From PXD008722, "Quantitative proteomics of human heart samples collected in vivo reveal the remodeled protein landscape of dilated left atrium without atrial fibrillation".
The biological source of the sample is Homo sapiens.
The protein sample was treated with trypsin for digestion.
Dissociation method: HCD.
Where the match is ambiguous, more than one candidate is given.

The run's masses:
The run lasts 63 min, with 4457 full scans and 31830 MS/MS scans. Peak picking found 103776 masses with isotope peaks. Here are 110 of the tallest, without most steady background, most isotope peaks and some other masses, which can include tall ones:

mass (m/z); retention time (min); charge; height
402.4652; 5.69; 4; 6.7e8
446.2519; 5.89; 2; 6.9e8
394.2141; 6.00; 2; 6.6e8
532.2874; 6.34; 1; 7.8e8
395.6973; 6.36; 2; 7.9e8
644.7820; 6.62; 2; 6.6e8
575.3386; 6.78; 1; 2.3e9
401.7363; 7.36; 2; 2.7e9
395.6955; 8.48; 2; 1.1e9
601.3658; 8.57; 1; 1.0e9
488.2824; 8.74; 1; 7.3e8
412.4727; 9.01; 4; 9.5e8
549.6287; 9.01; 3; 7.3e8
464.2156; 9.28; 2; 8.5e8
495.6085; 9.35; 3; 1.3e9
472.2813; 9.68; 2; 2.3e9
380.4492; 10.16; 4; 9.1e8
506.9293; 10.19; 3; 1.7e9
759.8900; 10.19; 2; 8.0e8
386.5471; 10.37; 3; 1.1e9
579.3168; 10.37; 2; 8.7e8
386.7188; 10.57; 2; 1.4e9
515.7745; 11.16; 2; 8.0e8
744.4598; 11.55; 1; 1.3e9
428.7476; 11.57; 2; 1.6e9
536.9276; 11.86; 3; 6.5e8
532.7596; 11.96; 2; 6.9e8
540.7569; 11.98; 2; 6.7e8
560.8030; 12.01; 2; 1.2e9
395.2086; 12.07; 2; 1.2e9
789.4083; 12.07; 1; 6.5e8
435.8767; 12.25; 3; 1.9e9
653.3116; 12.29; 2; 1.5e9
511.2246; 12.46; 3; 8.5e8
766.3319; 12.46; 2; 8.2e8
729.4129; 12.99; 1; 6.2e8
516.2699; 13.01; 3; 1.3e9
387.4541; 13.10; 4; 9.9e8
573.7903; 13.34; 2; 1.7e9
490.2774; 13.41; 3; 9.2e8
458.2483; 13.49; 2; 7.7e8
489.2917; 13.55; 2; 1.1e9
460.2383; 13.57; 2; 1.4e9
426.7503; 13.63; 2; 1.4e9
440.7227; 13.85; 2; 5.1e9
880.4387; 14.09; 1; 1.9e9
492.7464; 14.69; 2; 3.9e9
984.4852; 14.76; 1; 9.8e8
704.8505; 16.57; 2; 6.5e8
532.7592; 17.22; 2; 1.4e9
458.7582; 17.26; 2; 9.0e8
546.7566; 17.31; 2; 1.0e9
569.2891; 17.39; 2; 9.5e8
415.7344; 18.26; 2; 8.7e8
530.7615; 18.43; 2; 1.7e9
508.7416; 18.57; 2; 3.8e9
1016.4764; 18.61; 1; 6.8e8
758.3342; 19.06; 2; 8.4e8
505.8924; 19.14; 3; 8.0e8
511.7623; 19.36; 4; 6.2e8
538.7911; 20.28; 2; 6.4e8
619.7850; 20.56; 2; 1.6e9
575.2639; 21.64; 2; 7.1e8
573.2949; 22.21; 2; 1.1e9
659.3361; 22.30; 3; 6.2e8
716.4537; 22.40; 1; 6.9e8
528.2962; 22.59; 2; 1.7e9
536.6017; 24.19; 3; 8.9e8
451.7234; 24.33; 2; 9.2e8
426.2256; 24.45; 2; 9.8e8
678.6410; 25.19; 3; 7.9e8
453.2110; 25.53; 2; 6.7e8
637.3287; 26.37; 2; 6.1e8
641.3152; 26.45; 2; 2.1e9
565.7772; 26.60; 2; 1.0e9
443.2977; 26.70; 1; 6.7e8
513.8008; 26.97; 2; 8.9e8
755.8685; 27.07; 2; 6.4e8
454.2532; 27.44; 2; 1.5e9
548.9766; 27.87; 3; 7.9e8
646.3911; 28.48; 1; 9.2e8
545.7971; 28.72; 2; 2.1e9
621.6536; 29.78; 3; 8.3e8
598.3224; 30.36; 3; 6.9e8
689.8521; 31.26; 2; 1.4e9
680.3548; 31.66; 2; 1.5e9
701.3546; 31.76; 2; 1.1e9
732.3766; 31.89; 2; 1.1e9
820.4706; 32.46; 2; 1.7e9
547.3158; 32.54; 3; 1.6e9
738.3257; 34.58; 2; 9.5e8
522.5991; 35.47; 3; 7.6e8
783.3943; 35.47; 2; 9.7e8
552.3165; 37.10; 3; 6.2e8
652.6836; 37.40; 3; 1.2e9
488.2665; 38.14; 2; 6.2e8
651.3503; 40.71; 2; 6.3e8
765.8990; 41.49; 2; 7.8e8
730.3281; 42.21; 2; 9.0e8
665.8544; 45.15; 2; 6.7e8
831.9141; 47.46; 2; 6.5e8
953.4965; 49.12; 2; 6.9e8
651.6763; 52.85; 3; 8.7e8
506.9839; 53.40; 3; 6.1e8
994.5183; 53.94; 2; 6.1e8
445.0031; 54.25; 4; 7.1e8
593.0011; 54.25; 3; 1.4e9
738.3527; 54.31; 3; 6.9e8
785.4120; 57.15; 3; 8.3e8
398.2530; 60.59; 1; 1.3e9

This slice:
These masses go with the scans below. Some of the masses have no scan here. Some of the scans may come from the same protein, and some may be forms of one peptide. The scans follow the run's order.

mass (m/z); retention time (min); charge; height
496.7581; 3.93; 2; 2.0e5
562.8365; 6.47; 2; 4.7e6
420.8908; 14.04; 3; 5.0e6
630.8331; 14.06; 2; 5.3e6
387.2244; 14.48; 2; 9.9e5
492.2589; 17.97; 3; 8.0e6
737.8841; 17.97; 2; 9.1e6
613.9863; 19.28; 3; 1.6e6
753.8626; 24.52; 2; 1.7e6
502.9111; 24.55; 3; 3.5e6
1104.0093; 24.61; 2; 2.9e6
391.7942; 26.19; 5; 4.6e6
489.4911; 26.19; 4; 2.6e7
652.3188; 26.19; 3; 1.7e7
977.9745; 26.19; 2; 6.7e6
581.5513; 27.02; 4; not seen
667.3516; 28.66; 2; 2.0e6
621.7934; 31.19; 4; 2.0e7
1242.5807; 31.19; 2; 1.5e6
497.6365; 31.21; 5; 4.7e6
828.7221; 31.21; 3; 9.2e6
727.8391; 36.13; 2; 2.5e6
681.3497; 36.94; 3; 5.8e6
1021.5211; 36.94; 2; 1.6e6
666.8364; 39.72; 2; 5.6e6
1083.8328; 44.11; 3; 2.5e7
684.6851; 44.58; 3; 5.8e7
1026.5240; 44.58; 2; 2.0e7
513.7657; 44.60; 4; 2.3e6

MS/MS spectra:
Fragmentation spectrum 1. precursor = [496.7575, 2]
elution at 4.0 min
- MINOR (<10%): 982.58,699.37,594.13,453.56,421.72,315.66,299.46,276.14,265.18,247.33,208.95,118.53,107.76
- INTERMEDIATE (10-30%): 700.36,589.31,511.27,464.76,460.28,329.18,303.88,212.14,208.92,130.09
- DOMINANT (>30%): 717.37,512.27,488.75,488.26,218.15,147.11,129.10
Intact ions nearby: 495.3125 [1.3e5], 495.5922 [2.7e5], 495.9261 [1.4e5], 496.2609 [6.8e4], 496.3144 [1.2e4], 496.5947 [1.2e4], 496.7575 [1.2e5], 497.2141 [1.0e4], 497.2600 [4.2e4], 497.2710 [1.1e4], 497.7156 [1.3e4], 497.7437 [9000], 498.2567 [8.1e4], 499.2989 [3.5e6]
Suggested sequence: M[Oxidation]KQELEAK, 0.90
Ion assignments:
y1-H2O 129.10
y1-NH3 130.09
y1 147.11
b2-CH4SO 212.14
y2 218.15
b2 276.14
y3-H2O 329.18
y4 460.28
precursor-CH4SO 2+ 464.76
y5 589.31
y6-H2O 699.37
y6-NH3 700.36
y6 717.37

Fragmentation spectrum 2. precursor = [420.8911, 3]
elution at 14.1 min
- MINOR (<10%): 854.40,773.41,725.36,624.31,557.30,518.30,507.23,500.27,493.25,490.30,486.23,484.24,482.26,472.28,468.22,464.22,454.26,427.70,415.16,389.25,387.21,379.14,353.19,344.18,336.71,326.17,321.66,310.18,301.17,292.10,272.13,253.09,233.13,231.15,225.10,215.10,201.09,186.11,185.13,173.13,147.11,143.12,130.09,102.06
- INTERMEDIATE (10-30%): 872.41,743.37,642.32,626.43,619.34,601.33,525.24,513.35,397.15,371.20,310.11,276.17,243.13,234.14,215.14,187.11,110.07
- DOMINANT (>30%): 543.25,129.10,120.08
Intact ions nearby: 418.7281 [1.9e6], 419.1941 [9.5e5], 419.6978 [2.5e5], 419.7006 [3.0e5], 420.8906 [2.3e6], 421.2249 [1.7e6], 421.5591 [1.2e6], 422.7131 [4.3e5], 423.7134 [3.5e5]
Suggested sequence: FKIETVGDHSK, 0.99
Ion assignments:
imm E 102.06
imm H 110.07
imm F 120.08
y1-H2O 129.10
y1-NH3 130.09
y1 147.11
y3 2+ 186.11
internal-IE-CO 215.14
internal-HS 225.10
y2 234.14
internal-IE 243.13
internal-DH 253.09
y5 2+ 272.13
b2 276.17
b5-H2O 2+ 301.17
internal-GDH 310.11
b5 2+ 310.18
y6 2+ 321.66
internal-IET-H2O 326.17
internal-IET 344.18
y3-H2O 353.19
y3 371.20
b3 389.25
internal-GDHS 397.15
y8-H2O 2+ 427.70
y4-H2O 468.22
internal-KIET 472.28
y9-H2O 2+ 484.24
y4 486.23
a4 490.30
y9 2+ 493.25
b4 518.30
y5-H2O 525.24
y5 543.25
y10 2+ 557.30
b5-H2O 601.33
b5 619.34
y6-H2O 624.31
y6 642.32
y7-H2O 725.36
y7 743.37
y8-H2O 854.40
y8 872.41

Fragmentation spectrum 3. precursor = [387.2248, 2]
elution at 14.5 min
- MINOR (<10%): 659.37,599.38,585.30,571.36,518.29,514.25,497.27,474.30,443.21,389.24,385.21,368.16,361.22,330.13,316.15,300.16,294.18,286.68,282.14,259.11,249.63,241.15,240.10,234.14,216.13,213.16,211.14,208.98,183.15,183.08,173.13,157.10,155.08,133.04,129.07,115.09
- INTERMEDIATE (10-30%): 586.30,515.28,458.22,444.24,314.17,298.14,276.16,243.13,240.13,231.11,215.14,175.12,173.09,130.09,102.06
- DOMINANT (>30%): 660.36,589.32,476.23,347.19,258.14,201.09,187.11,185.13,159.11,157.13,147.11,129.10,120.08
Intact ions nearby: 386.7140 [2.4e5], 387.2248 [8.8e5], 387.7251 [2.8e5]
Suggested sequence: LALEAEK, 0.95
Ion assignments:
imm E 102.06
y1-H2O 129.10
y1-NH3 130.09
y1 147.11
a2 157.13
internal-EA-CO 173.09
internal-EA-H2O 183.08
b2 185.13
internal-EA 201.09
internal-LE-CO 215.14
internal-LE 243.13
y2-H2O 258.14
y2 276.16
internal-ALE 314.17
internal-EAE 330.13
y3 347.19
internal-ALEA 385.21
internal-LEAE 443.21
y4-H2O 458.22
y4 476.23
y5 589.32
y6 660.36

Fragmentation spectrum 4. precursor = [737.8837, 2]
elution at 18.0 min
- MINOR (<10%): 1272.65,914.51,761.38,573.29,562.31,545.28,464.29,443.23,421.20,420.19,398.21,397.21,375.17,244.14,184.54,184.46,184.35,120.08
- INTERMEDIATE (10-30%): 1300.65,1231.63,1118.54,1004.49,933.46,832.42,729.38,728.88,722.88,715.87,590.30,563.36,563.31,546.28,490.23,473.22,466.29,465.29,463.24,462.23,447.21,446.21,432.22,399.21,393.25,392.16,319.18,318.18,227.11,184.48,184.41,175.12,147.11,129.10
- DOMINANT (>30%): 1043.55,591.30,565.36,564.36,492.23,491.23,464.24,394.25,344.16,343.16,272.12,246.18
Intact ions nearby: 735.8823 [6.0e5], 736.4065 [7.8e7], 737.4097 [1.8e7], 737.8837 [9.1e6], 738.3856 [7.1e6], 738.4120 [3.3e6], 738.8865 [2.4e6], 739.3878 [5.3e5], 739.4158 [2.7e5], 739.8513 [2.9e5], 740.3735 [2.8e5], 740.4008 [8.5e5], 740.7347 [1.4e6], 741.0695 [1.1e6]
Suggested sequence: SRLNATASLEQER, 0.99
Ion assignments:
y1 175.12
b2-NH3 227.11
b2 244.14
y3 432.22
precursor-H2O 2+ 728.88
precursor-NH3 2+ 729.38
y6 761.38
y7 832.42
b9 914.51
y8 933.46
y9 1004.49
b10 1043.55
y10 1118.54
y11 1231.63
a12 1272.65
b12 1300.65

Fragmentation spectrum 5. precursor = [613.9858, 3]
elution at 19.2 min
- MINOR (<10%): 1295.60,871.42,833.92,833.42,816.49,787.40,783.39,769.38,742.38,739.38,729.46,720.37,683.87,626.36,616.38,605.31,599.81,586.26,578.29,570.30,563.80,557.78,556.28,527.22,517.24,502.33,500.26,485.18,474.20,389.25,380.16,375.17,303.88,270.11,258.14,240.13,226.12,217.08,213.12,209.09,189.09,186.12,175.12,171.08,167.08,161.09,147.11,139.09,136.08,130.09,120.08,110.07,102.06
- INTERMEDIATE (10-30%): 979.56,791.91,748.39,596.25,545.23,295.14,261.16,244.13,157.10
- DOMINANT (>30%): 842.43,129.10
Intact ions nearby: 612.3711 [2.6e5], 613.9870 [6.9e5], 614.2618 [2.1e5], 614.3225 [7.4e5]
Suggested sequence: GVTSEDSGKYSINIKNK, 0.99
Ion assignments:
imm E 102.06
a2 129.10
y1-NH3 130.09
imm Y 136.08
b2-H2O 139.09
y1 147.11
b2 157.10
internal-TS-CO 161.09
internal-TS-H2O 171.08
internal-GK 186.12
internal-TS 189.09
internal-SE 217.08
b3-H2O 240.13
y2-NH3 244.13
b3 258.14
y2 261.16
y3 389.25
y4 502.33
y5 616.38
y11 2+ 626.36
y12 2+ 683.87
y6 729.46
y13-H2O 2+ 739.38
y13 2+ 748.39
y14-NH3 2+ 783.39
y14 2+ 791.91
y7 816.49
y15-H2O 2+ 833.42
y15-NH3 2+ 833.92
y15 2+ 842.43
y8 979.56

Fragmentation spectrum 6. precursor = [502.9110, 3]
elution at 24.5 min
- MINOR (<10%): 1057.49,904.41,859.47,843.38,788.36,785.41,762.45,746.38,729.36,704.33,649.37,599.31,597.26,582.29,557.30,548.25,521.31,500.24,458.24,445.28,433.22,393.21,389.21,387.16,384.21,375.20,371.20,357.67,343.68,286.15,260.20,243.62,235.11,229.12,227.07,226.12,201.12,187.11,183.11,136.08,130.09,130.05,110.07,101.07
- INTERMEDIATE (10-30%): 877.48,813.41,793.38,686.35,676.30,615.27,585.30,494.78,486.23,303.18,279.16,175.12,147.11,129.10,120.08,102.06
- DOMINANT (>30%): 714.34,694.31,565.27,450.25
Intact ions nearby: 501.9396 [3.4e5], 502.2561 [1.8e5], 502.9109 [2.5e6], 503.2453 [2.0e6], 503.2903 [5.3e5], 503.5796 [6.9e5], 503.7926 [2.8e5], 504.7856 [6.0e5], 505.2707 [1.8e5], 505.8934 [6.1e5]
Suggested sequence: VDRDVEVEDFQR, 0.99
Ion assignments:
imm Q 101.07
imm E 102.06
imm F 120.08
y1 175.12
a2 187.11
internal-VE-CO 201.12
internal-VE 229.12
b4-NH3 2+ 235.11
b4 2+ 243.62
y2-NH3 286.15
y2 303.18
b6 2+ 357.67
b3 371.20
internal-DRD 387.16
y3-NH3 433.22
y3 450.25
a4 458.24
b4 486.23
internal-RDVE 500.24
y4-NH3 548.25
a5 557.30
y4 565.27
b5 585.30
y5-H2O 676.30
a6 686.35
y5 694.31
y11 2+ 704.33
b6 714.34
a7 785.41
y6 793.38
b7 813.41
y7-H2O 904.41
b9 1057.49
Likely co-fragmented peptide: KDLQNFLK, charge 2, m/z 503.29; its peaks: y1 147.11, y2 260.20, y4 521.31, b5 599.31, y5 649.37, b6 746.38, y6 762.45, b7 859.47, y7 877.48

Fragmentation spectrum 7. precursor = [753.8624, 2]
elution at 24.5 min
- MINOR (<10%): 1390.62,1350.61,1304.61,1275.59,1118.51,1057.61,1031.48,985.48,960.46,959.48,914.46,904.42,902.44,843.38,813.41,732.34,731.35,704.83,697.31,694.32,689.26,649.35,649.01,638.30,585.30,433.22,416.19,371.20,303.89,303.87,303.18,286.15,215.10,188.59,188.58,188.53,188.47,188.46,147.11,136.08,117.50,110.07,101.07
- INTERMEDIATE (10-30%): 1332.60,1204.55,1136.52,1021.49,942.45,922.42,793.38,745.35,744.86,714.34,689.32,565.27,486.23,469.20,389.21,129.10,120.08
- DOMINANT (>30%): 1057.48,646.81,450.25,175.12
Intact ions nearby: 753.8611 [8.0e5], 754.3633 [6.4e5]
Same neutral mass as scan 6, in a different charge state and at about the same time. Recurring here: that scan's b7, b9, y1, y2, y3, y4, y5 and y6.
Suggested sequence: VDRDVEVEDFQR, 0.99
Ion assignments:
imm Q 101.07
imm F 120.08
y1 175.12
b2 215.10
y2-NH3 286.15
y2 303.18
b3 371.20
y3-NH3 433.22
y3 450.25
b4-NH3 469.20
b4 486.23
y4 565.27
b5 585.30
y10-NH3 2+ 638.30
y10 2+ 646.81
y5 694.32
b6-NH3 697.31
b6 714.34
precursor-H2O 2+ 744.86
precursor-NH3 2+ 745.35
y6 793.38
b7 813.41
y7-H2O 904.42
a8 914.46
y7 922.42
b8 942.45
y8 1021.49
b9 1057.48
y9-H2O 1118.51
y9 1136.52
b10 1204.55
y10-NH3 1275.59
a11 1304.61
b11 1332.60
y11-NH3 1390.62

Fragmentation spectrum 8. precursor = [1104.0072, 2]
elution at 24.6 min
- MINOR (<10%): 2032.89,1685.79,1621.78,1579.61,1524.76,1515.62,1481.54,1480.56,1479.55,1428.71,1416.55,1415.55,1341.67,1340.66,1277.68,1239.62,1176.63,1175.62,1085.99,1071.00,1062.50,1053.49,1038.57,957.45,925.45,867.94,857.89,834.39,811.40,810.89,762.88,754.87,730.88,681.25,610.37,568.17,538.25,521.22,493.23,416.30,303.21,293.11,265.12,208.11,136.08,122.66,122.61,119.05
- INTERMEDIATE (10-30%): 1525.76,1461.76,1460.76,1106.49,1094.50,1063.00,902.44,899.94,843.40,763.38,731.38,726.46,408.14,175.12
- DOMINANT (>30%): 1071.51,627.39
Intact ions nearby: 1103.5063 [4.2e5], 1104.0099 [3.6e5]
Suggested sequence: YEDIC[Carbamidomethyl]PSTHN[Deamidated]M[Oxidation]DVPNIKR selected as M+1, 0.75; or YEDIC[Carbamidomethyl]PSTHNM[Oxidation]DVPNIKR selected as M+2, 0.15
A deamidated peptide is hard to tell from a heavier isotope of the unmodified one.
Ion assignments for the leading candidate:
imm Y 136.08
y1 175.12
a2 265.12
b2 293.11
y2 303.21
b3 408.14
y3 416.30
a4 493.23
b4 521.22
y5-NH3 610.37
y5 627.39
b5 681.25
y6 726.46
y13-CH4SO 2+ 731.38
y13-NH3 2+ 754.87
y13 2+ 763.38
y14-CH4SO 2+ 811.40
y14-H2O 2+ 834.39
y14 2+ 843.40
y15-CH4SO 2+ 867.94
y15 2+ 899.94
y16-CH4SO 2+ 925.45
y16 2+ 957.45
precursor-CH4SO 2+ 1071.51
precursor-H2O 2+ 1094.50
y11 1341.67
b12-CH4SO 1416.55
y12 1428.71
y13-CH4SO 1461.76
b12 1480.56
b13-CH4SO 1515.62
y13 1525.76
b13 1579.61
y14-CH4SO 1621.78
y14 1685.79

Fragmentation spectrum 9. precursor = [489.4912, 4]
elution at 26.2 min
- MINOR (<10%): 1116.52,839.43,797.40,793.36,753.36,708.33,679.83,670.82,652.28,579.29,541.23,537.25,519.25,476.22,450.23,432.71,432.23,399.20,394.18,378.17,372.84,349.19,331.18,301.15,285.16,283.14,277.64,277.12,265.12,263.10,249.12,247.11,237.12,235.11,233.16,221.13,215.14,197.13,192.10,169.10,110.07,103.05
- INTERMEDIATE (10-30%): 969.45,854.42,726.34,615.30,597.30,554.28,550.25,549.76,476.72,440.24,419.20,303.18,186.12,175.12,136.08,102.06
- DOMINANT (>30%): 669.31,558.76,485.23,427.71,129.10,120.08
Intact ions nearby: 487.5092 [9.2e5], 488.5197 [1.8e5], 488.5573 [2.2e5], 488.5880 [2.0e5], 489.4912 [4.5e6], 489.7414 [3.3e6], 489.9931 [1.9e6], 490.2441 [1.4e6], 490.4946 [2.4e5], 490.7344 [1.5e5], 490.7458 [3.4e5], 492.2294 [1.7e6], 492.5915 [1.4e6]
Suggested sequence: GKYTFEIFDGKDNHQR, 0.99
Ion assignments:
imm E 102.06
imm H 110.07
imm F 120.08
imm Y 136.08
b2-NH3 169.10
y1 175.12
b2 186.12
internal-TF-CO 221.13
internal-FD-CO 235.11
internal-YT-CO 237.12
internal-YT-H2O 247.11
internal-TF 249.12
internal-FD 263.10
internal-YT 265.12
internal-FE 277.12
y4 2+ 277.64
internal-DGK 301.15
y2 303.18
b3-H2O 331.18
b3 349.19
y9 3+ 372.84
internal-TFE 378.17
y6 2+ 399.20
y7-NH3 2+ 419.20
y7 2+ 427.71
b4-H2O 432.23
y3 440.24
b4 450.23
y8-H2O 2+ 476.22
y8-NH3 2+ 476.72
y8 2+ 485.23
y4-NH3 537.25
internal-YTFE 541.23
y9-H2O 2+ 549.76
y9-NH3 2+ 550.25
y4 554.28
y9 2+ 558.76
b5-H2O 579.29
b5 597.30
y10 2+ 615.30
y5-NH3 652.28
y5 669.31
y11-H2O 2+ 670.82
y11 2+ 679.83
b6-H2O 708.33
b6 726.34
y12 2+ 753.36
y6 797.40
b7 839.43
y7 854.42
y8 969.45
y9 1116.52

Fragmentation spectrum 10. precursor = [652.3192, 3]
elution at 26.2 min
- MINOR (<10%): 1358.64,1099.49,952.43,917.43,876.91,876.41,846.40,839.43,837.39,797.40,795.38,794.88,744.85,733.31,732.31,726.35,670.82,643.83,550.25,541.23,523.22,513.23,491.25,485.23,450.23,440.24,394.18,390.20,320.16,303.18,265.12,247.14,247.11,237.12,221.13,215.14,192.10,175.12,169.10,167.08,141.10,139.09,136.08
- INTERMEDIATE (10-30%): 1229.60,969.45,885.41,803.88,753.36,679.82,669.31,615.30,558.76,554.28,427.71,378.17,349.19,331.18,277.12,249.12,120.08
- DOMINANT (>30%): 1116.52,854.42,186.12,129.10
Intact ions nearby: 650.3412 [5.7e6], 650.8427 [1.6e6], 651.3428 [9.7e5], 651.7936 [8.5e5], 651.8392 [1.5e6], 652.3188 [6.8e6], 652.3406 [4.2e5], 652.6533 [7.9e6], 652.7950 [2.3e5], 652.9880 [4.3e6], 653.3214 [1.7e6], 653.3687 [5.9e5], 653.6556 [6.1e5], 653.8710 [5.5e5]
Same neutral mass as scan 9, at another charge and at about the same time. The peaks in common include scan 9's y7 2+, y8, y8 2+, y9, y9 2+, y10 2+, y11 2+ and y12 2+.
Suggested sequence: GKYTFEIFDGKDNHQR, 0.99
Ion assignments:
imm F 120.08
imm Y 136.08
b2-NH3 169.10
y1 175.12
b2 186.12
internal-TF-CO 221.13
internal-YT-CO 237.12
internal-YT-H2O 247.11
internal-TF 249.12
internal-YT 265.12
internal-FE 277.12
y2 303.18
b3-H2O 331.18
b3 349.19
internal-TFE 378.17
y6-H2O 2+ 390.20
y7 2+ 427.71
y3 440.24
b4 450.23
y8 2+ 485.23
internal-TFEI 491.25
internal-YTFE 541.23
y9-NH3 2+ 550.25
y4 554.28
y9 2+ 558.76
y10 2+ 615.30
b11 2+ 643.83
y5 669.31
y11-H2O 2+ 670.82
y11 2+ 679.82
b6 726.35
y12-NH3 2+ 744.85
y12 2+ 753.36
y13-H2O 2+ 794.88
y13-NH3 2+ 795.38
y6 797.40
y13 2+ 803.88
y7-NH3 837.39
b7 839.43
y7 854.42
y14-H2O 2+ 876.41
y14-NH3 2+ 876.91
y14 2+ 885.41
y8-NH3 952.43
y8 969.45
y9-NH3 1099.49
y9 1116.52
y10 1229.60
y11 1358.64

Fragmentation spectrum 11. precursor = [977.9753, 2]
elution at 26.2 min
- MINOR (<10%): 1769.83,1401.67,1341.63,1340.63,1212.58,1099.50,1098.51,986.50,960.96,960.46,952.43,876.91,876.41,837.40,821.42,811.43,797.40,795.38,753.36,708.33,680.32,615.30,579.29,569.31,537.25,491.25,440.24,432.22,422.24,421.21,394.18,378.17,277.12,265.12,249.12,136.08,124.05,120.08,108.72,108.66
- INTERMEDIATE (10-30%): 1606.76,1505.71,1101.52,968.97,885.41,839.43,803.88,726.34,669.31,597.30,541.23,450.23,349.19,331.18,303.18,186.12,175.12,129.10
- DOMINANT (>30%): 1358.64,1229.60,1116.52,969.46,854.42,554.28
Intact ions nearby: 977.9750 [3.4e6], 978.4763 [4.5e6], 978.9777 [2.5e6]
The same neutral mass as scan 10, in a different charge state and at about the same time. Recurring here: scan 10's y8, y9, y10, y10 2+, y11, y12 2+, y13 2+ and y14 2+.
Suggested sequence: GKYTFEIFDGKDNHQR, 0.99
Ion assignments:
imm F 120.08
imm Y 136.08
y1 175.12
b2 186.12
internal-TF 249.12
internal-YT 265.12
internal-FE 277.12
y2 303.18
b3-H2O 331.18
b3 349.19
internal-TFE 378.17
a4 422.24
b4-H2O 432.22
y3 440.24
b4 450.23
internal-TFEI 491.25
y4-NH3 537.25
internal-YTFE 541.23
y4 554.28
a5 569.31
b5-H2O 579.29
b5 597.30
y10 2+ 615.30
y5 669.31
b6-H2O 708.33
b6 726.34
y12 2+ 753.36
y13-NH3 2+ 795.38
y6 797.40
y13 2+ 803.88
a7 811.43
b7-H2O 821.42
y7-NH3 837.40
b7 839.43
y7 854.42
y14-H2O 2+ 876.41
y14-NH3 2+ 876.91
y14 2+ 885.41
y8-NH3 952.43
precursor-H2O 2+ 968.97
y8 969.46
b8 986.50
y9-H2O 1098.51
y9-NH3 1099.50
b9 1101.52
y9 1116.52
y10-NH3 1212.58
y10 1229.60
y11-H2O 1340.63
y11-NH3 1341.63
y11 1358.64
b12 1401.67
y12 1505.71
y13 1606.76
y14 1769.83

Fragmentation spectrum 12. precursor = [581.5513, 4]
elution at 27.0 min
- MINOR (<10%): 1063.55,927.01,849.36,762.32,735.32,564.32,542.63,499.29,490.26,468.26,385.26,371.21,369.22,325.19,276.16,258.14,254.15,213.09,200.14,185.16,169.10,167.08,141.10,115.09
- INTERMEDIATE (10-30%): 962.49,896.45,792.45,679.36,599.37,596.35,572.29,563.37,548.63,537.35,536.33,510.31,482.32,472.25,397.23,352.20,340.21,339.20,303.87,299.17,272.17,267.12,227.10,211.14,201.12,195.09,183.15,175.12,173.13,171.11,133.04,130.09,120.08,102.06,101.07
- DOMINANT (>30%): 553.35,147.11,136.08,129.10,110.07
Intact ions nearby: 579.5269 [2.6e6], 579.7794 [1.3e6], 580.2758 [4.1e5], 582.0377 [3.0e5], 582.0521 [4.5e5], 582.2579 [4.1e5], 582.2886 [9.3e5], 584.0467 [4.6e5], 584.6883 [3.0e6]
Suggested sequence: not identified

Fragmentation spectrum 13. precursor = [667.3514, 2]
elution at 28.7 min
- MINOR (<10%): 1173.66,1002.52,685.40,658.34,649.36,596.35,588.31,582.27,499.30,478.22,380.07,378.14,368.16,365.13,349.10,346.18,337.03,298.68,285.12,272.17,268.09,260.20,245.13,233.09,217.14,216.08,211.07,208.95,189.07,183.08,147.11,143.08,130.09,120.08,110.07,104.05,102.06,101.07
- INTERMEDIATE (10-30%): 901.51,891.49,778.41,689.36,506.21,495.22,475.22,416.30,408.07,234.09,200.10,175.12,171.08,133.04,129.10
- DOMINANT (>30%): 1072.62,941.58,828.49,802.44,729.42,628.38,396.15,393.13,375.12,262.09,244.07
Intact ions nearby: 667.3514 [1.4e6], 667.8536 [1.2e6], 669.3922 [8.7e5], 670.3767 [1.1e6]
Suggested sequence: C[Carbamidomethyl]TMLVTPDLKR, 0.99
Ion assignments:
imm M 104.05
a1 133.04
y1 175.12
internal-ML-CO 217.14
internal-TM 233.09
a2 234.09
b2-H2O 244.07
internal-ML 245.13
b2 262.09
internal-TML 346.18
a3 365.13
b3-H2O 375.12
b3 393.13
y3 416.30
a4 478.22
b4 506.21
y5 628.38
precursor-H2O 2+ 658.34
y6 729.42
y7 828.49
y8 941.58
y9 1072.62
y10 1173.66

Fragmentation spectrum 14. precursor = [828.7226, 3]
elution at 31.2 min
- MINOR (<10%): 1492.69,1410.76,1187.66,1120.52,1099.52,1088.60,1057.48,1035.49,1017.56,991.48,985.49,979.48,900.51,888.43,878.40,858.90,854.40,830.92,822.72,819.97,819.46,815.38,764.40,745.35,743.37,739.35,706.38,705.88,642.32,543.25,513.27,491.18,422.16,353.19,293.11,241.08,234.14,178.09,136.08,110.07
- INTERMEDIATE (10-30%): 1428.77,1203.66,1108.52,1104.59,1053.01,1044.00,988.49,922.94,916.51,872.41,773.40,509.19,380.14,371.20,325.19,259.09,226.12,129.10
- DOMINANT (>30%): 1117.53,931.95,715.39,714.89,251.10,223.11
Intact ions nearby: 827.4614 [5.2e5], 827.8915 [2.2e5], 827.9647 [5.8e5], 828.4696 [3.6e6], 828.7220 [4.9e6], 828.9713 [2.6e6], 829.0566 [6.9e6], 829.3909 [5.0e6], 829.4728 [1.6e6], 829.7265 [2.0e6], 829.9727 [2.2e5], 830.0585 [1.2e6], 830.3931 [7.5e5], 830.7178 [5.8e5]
Relative to scan 2, this peptide measures about 1223.49 Da heavier. Shared peaks include that scan's y2, y3, y5, y6, y7 and y8.
Suggested sequence: SYEEISDDERFKIETVGDHSK, 0.99
Ion assignments:
imm H 110.07
y1-H2O 129.10
imm Y 136.08
a2 223.11
y2 234.14
internal-EE-H2O 241.08
b2 251.10
internal-EE 259.09
internal-YE 293.11
y3-H2O 353.19
y3 371.20
b3 380.14
internal-YEE 422.16
b4-H2O 491.18
b4 509.19
y5 543.25
y6 642.32
y7 743.37
y19 3+ 745.35
y13-H2O 2+ 764.40
y13 2+ 773.40
precursor-H2O 3+ 822.72
y14 2+ 830.92
y8-H2O 854.40
y8 872.41
y15 2+ 888.43
y16-H2O 2+ 922.94
y16 2+ 931.95
y17-H2O 2+ 979.48
y9 985.49
y17 2+ 988.49
y18-H2O 2+ 1044.00
y18 2+ 1053.01
b18 2+ 1057.48
y19-H2O 2+ 1108.52
y19 2+ 1117.53

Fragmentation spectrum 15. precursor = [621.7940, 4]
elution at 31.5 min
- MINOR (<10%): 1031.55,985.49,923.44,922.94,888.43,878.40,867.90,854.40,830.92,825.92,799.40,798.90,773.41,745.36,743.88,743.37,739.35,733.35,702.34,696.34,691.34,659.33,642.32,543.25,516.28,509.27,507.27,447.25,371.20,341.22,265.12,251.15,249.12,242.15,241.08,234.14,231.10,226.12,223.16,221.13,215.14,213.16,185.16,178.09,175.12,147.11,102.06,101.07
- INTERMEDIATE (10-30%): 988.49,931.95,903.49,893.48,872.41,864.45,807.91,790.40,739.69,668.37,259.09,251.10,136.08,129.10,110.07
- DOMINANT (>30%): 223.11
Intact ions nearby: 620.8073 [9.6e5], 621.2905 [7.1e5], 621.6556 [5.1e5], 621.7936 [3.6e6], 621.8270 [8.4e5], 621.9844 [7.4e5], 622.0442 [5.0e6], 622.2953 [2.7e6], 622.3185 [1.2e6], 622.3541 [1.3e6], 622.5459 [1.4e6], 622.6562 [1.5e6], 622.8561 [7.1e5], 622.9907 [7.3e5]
The same neutral mass as scan 14, at another charge and at about the same time. Recurring here: that scan's y8, y9, y13 2+, y14 2+, y15 2+, y16 2+, y17 2+ and y19 3+.
Suggested sequence: SYEEISDDERFKIETVGDHSK, 0.99
Ion assignments:
imm E 102.06
imm H 110.07
y1-H2O 129.10
imm Y 136.08
y1 147.11
a2 223.11
internal-ET 231.10
y2 234.14
internal-EE-H2O 241.08
b2 251.10
internal-EE 259.09
y3 371.20
y5 543.25
y6 642.32
y17 3+ 659.33
y18 3+ 702.34
y7 743.37
y19 3+ 745.36
y13 2+ 773.41
y14 2+ 830.92
y8-H2O 854.40
y8 872.41
y15 2+ 888.43
y16-H2O 2+ 922.94
y16-NH3 2+ 923.44
y16 2+ 931.95
y9 985.49
y17 2+ 988.49

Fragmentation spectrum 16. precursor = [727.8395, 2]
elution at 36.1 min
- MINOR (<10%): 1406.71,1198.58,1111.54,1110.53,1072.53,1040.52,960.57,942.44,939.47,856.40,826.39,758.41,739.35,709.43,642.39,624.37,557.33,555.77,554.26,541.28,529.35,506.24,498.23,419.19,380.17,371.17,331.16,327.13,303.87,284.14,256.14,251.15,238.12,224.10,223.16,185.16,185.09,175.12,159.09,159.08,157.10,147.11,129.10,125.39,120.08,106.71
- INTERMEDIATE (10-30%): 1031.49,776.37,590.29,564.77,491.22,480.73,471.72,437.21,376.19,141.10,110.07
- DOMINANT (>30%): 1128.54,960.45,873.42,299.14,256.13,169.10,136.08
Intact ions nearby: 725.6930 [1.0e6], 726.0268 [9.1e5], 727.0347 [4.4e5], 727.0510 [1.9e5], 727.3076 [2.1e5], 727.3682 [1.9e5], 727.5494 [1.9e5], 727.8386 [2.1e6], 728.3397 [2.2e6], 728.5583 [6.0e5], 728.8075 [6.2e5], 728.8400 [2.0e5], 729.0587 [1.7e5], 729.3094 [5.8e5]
Suggested sequence: YYPASPWVDNSR, 0.99
Ion assignments:
imm Y 136.08
internal-PA-CO 141.10
internal-SP-CO 157.10
internal-AS 159.08
imm W 159.09
internal-PA 169.10
y1 175.12
internal-SP 185.09
internal-PAS-H2O 238.12
internal-PAS 256.13
internal-PW-CO 256.14
internal-PW 284.14
a2 299.14
b2 327.13
internal-SPW 371.17
y3 376.19
y6-NH3 2+ 380.17
internal-YPAS 419.19
y7 2+ 437.21
y8-H2O 2+ 471.72
y8 2+ 480.73
y4 491.22
internal-PWVD 498.23
y10-H2O 2+ 555.77
y10 2+ 564.77
y5 590.29
y6 776.37
y7-NH3 856.40
y7 873.42
y8-H2O 942.44
y8 960.45
y9 1031.49
y10-H2O 1110.53
y10 1128.54

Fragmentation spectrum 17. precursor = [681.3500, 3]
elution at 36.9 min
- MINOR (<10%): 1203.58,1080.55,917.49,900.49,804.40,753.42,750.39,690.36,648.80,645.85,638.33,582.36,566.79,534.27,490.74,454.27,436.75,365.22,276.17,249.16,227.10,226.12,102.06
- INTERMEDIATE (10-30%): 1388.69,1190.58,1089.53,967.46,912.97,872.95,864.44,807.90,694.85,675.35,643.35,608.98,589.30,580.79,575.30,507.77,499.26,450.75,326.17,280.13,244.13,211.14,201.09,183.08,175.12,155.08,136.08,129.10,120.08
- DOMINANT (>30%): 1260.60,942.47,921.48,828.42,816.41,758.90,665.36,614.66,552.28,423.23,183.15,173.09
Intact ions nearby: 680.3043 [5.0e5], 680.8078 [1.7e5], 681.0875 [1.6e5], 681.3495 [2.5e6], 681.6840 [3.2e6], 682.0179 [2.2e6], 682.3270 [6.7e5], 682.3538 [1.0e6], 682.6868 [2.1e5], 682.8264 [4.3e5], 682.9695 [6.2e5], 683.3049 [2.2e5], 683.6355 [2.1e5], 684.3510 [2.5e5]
Suggested sequence: EAPIDKKGNFNYIEFTR, 0.99
Ion assignments:
a1 102.06
imm F 120.08
imm Y 136.08
a2 173.09
y1 175.12
b2-H2O 183.08
internal-PI-CO 183.15
b2 201.09
internal-PI 211.14
internal-DK 244.13
y2 276.17
b3-H2O 280.13
internal-PID 326.17
y3 423.23
internal-PIDK 454.27
y4-H2O 534.27
y4 552.28
internal-PIDKK 582.36
y15 3+ 614.66
y16 3+ 638.33
y5 665.36
precursor-H2O 3+ 675.35
y11 2+ 694.85
y12-NH3 2+ 750.39
y12 2+ 758.90
y13-NH3 2+ 807.90
y13 2+ 816.41
y6 828.42
y14-NH3 2+ 864.44
y14 2+ 872.95
y15-NH3 2+ 912.97
y15 2+ 921.48
y7 942.47
y8 1089.53
y9 1203.58
y10 1260.60
y11 1388.69

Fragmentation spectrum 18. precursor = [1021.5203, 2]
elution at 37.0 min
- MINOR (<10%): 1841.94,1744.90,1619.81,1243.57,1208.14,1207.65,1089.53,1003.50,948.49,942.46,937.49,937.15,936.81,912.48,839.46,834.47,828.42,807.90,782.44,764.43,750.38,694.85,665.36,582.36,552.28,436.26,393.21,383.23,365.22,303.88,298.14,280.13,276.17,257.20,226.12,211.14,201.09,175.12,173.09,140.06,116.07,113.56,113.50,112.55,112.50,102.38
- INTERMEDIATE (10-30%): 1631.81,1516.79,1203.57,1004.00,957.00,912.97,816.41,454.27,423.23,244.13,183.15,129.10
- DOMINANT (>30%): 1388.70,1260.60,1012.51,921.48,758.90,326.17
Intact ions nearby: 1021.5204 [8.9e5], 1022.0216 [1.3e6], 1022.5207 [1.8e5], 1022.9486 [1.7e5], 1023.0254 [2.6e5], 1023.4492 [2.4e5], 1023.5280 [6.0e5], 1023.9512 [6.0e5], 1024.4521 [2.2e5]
Same neutral mass as scan 17, at another charge and at about the same time. The peaks in common include scan 17's y8, y9, y10, y11, y11 2+, y12 2+, y13 2+ and y15 2+.
Suggested sequence: EAPIDKKGNFNYIEFTR, 0.99
Ion assignments:
a2 173.09
y1 175.12
internal-PI-CO 183.15
b2 201.09
internal-PI 211.14
internal-DK 244.13
internal-KK 257.20
y2 276.17
b3-H2O 280.13
b3 298.14
internal-PID 326.17
b4-H2O 393.21
y3 423.23
internal-PIDK 454.27
y4 552.28
internal-PIDKK 582.36
y5 665.36
y11 2+ 694.85
y12-NH3 2+ 750.38
y12 2+ 758.90
b7-H2O 764.43
b7 782.44
y13-NH3 2+ 807.90
y13 2+ 816.41
y6 828.42
b8 839.46
y15-H2O 2+ 912.48
y15-NH3 2+ 912.97
y15 2+ 921.48
y7 942.46
y16-NH3 2+ 948.49
y16 2+ 957.00
precursor-H2O 2+ 1012.51
y8 1089.53
y9 1203.57
y10-NH3 1243.57
y10 1260.60
y11 1388.70
y12 1516.79
b14 1619.81
y13 1631.81
y14 1744.90
y15 1841.94

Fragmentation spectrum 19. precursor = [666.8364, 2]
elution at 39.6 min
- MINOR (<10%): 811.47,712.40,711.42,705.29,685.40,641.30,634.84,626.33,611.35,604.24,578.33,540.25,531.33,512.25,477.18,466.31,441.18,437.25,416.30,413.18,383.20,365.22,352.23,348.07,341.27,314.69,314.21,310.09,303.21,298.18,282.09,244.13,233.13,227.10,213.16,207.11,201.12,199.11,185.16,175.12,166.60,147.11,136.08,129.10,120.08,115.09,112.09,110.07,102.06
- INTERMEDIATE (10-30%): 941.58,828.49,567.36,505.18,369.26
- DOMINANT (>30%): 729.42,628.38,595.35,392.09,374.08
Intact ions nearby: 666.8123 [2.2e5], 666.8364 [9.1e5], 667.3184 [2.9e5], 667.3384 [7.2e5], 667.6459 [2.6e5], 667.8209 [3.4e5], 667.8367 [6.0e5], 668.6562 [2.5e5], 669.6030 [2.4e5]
Relative to scan 13, the neutral mass is about 1.03 Da lighter. The peaks in common include scan 13's y1, y3, y5, y6, y7 and y8. Moved by the same mass: that scan's b3 to 392.09, b4 to 505.18.
Suggested sequence: C[Pyro-carbamidomethyl]TM[Oxidation]LVTPDLKR, 0.75
Ion assignments:
imm R-NH3 112.09
y1 175.12
internal-LV-CO 185.16
internal-TP 199.11
internal-VT 201.12
internal-LV 213.16
internal-VTP 298.18
y2 303.21
internal-LVT 314.21
y5 2+ 314.69
y6 2+ 365.22
b3-H2O 374.08
b3 392.09
y3 416.30
b4-CH4SO 441.18
a4 477.18
b4 505.18
y4 531.33
b5-CH4SO 540.25
b5 604.24
y5-NH3 611.35
y5 628.38
precursor-CH4SO 2+ 634.84
b6-CH4SO 641.30
b6 705.29
y6-H2O 711.42
y6-NH3 712.40
y6 729.42
y7-NH3 811.47
y7 828.49
y8 941.58

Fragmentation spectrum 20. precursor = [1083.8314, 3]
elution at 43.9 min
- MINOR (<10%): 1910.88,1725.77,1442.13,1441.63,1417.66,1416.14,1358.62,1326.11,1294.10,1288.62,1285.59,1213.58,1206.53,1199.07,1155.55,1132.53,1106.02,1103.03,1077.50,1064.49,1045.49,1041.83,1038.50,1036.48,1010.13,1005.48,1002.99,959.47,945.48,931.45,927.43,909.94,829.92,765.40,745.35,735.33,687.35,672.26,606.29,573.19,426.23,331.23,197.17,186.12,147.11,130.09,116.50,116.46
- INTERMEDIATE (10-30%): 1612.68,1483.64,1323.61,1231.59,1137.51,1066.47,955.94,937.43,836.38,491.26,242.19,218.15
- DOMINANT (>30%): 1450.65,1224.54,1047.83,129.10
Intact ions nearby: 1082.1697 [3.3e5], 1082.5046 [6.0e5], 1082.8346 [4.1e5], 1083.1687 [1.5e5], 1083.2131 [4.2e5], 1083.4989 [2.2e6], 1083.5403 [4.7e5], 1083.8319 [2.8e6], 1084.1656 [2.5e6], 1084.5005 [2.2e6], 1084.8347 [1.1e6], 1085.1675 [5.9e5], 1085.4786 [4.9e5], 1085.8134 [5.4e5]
Suggested sequence: no confident match

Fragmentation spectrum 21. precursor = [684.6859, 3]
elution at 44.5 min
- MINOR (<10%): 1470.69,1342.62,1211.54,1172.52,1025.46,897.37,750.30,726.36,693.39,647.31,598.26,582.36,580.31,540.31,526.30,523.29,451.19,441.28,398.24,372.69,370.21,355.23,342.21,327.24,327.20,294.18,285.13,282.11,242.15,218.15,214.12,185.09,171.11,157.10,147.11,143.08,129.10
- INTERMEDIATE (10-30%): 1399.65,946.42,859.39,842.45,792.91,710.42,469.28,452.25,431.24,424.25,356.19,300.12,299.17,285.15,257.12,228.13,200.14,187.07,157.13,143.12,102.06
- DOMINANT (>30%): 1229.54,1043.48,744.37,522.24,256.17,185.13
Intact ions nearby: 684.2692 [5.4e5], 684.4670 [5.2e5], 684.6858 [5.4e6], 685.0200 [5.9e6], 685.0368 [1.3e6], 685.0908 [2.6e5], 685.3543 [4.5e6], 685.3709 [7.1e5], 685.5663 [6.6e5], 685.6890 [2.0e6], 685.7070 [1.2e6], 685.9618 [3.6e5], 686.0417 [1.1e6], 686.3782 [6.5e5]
Suggested sequence: IAAVNLAGIGEPSDPSEHFK, 0.99
Ion assignments:
imm E 102.06
y1-H2O 129.10
internal-AA 143.08
internal-AV-CO 143.12
y1 147.11
internal-PS-CO 157.10
a2 157.13
internal-AV 171.11
internal-PS 185.09
b2 185.13
internal-GE 187.07
internal-NL-CO 200.14
internal-VN 214.12
internal-NL 228.13
internal-AAV 242.15
b3 256.17
internal-PSD-H2O 282.11
internal-HF 285.13
internal-AVN 285.15
y2 294.18
internal-NLA 299.17
internal-PSD 300.12
internal-VNL 327.20
a4 327.24
b4 355.23
internal-AAVN 356.19
y6 2+ 372.69
internal-AVNL 398.24
y3 431.24
a5 441.28
internal-PSEH 451.19
b5-NH3 452.25
b5 469.28
y9 2+ 522.24
b6 582.36
internal-PSEHF 598.26
y5 647.31
b8-NH3 693.39
b8 710.42
y6-H2O 726.36
y6 744.37
y7 859.39
y8 946.42
y9-H2O 1025.46
y9 1043.48
y10 1172.52
y11-H2O 1211.54
y11 1229.54
y12 1342.62
y13 1399.65
y14 1470.69

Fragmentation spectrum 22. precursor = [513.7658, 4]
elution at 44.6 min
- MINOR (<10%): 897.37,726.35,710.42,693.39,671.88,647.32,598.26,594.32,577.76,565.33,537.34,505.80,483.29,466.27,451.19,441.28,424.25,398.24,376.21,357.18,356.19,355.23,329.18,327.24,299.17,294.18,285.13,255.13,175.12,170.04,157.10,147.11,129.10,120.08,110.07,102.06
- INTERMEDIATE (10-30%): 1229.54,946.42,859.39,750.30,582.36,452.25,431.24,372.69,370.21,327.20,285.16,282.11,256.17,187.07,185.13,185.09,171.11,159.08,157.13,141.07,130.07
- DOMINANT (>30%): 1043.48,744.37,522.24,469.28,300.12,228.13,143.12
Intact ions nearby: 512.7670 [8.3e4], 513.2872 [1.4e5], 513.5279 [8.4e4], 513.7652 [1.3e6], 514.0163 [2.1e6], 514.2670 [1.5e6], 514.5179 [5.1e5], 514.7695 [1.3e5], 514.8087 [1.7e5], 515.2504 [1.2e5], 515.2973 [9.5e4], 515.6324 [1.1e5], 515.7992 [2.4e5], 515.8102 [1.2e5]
The same neutral mass as scan 21, at another charge and at about the same time. The peaks in common include scan 21's y5, y6, y6 2+, y7, y8, y9, y9 2+ and y11.
Suggested sequence: IAAVNLAGIGEPSDPSEHFK, 0.99
Ion assignments:
imm E 102.06
imm H 110.07
imm F 120.08
y1-H2O 129.10
internal-AV-CO 143.12
y1 147.11
internal-PS-CO 157.10
a2 157.13
internal-GE-CO 159.08
internal-AV 171.11
internal-PS 185.09
b2 185.13
internal-GE 187.07
internal-NL 228.13
b3 256.17
internal-PSD-H2O 282.11
internal-HF 285.13
internal-AVN 285.16
y2 294.18
internal-NLA 299.17
internal-PSD 300.12
internal-VNL 327.20
a4 327.24
b4 355.23
internal-AAVN 356.19
internal-GIGE 357.18
y6 2+ 372.69
internal-AVNL 398.24
y3 431.24
a5 441.28
internal-PSEH 451.19
b5-NH3 452.25
b5 469.28
y9 2+ 522.24
b6-NH3 565.33
y10-H2O 2+ 577.76
b6 582.36
internal-PSEHF 598.26
y5 647.32
b8-NH3 693.39
b8 710.42
y6-H2O 726.35
y6 744.37
y7 859.39
y8 946.42
y9 1043.48
y11 1229.54

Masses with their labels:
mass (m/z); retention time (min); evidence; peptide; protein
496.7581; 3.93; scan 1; M[Oxidation]KQELEAK; -
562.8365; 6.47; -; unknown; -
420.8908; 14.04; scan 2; FKIETVGDHSK; MYOM2
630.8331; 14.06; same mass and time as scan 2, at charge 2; FKIETVGDHSK; MYOM2
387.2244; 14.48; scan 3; LALEAEK; CACNA2D1
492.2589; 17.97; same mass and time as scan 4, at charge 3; SRLNATASLEQER; WFS1
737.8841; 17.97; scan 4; SRLNATASLEQER; WFS1
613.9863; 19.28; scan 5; GVTSEDSGKYSINIKNK; MYOM2
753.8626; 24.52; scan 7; VDRDVEVEDFQR; LAMA4
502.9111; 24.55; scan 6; VDRDVEVEDFQR; LAMA4
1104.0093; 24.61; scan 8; YEDIC[Carbamidomethyl]PSTHN[Deamidated]M[Oxidation]DVPNIKR selected as M+1 (uncertain); EIF5A (or a close relative)
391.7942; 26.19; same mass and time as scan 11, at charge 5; GKYTFEIFDGKDNHQR; MYOM2
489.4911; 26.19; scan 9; GKYTFEIFDGKDNHQR; MYOM2
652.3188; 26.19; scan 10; GKYTFEIFDGKDNHQR; MYOM2
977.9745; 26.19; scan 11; GKYTFEIFDGKDNHQR; MYOM2
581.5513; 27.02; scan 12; unknown; -
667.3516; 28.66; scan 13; C[Carbamidomethyl]TMLVTPDLKR; MYOM2
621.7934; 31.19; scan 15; SYEEISDDERFKIETVGDHSK; MYOM2
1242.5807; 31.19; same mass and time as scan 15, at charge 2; SYEEISDDERFKIETVGDHSK; MYOM2
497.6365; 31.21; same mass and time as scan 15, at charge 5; SYEEISDDERFKIETVGDHSK; MYOM2
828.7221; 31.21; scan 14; SYEEISDDERFKIETVGDHSK; MYOM2
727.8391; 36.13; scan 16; YYPASPWVDNSR; CACNA2D1
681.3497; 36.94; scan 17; EAPIDKKGNFNYIEFTR; MYL12A (or a close relative)
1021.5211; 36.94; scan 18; EAPIDKKGNFNYIEFTR; MYL12A (or a close relative)
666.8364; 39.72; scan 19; C[Pyro-carbamidomethyl]TM[Oxidation]LVTPDLKR (uncertain); MYOM2, if the peptide is right
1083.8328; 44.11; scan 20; unknown; -
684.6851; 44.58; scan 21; IAAVNLAGIGEPSDPSEHFK; MYOM2
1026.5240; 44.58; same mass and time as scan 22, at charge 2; IAAVNLAGIGEPSDPSEHFK; MYOM2
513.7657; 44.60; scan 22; IAAVNLAGIGEPSDPSEHFK; MYOM2

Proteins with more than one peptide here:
- Scans 2, 5, 9, 10, 11, 13, 14, 15, 21 and 22: 6 peptides of Myomesin-2 (MYOM2, P54296). These scans cover residues 299-309, 785-804, 946-966, 1299-1314 and 1407-1423 of its 1465 residues. Scan 19 may belong here too.
- Scans 3 and 16: 2 peptides of Voltage-dependent calcium channel subunit alpha-2/delta-1 (CACNA2D1, P54289). These scans cover residues 100-106 and 217-228 of its 1103 residues.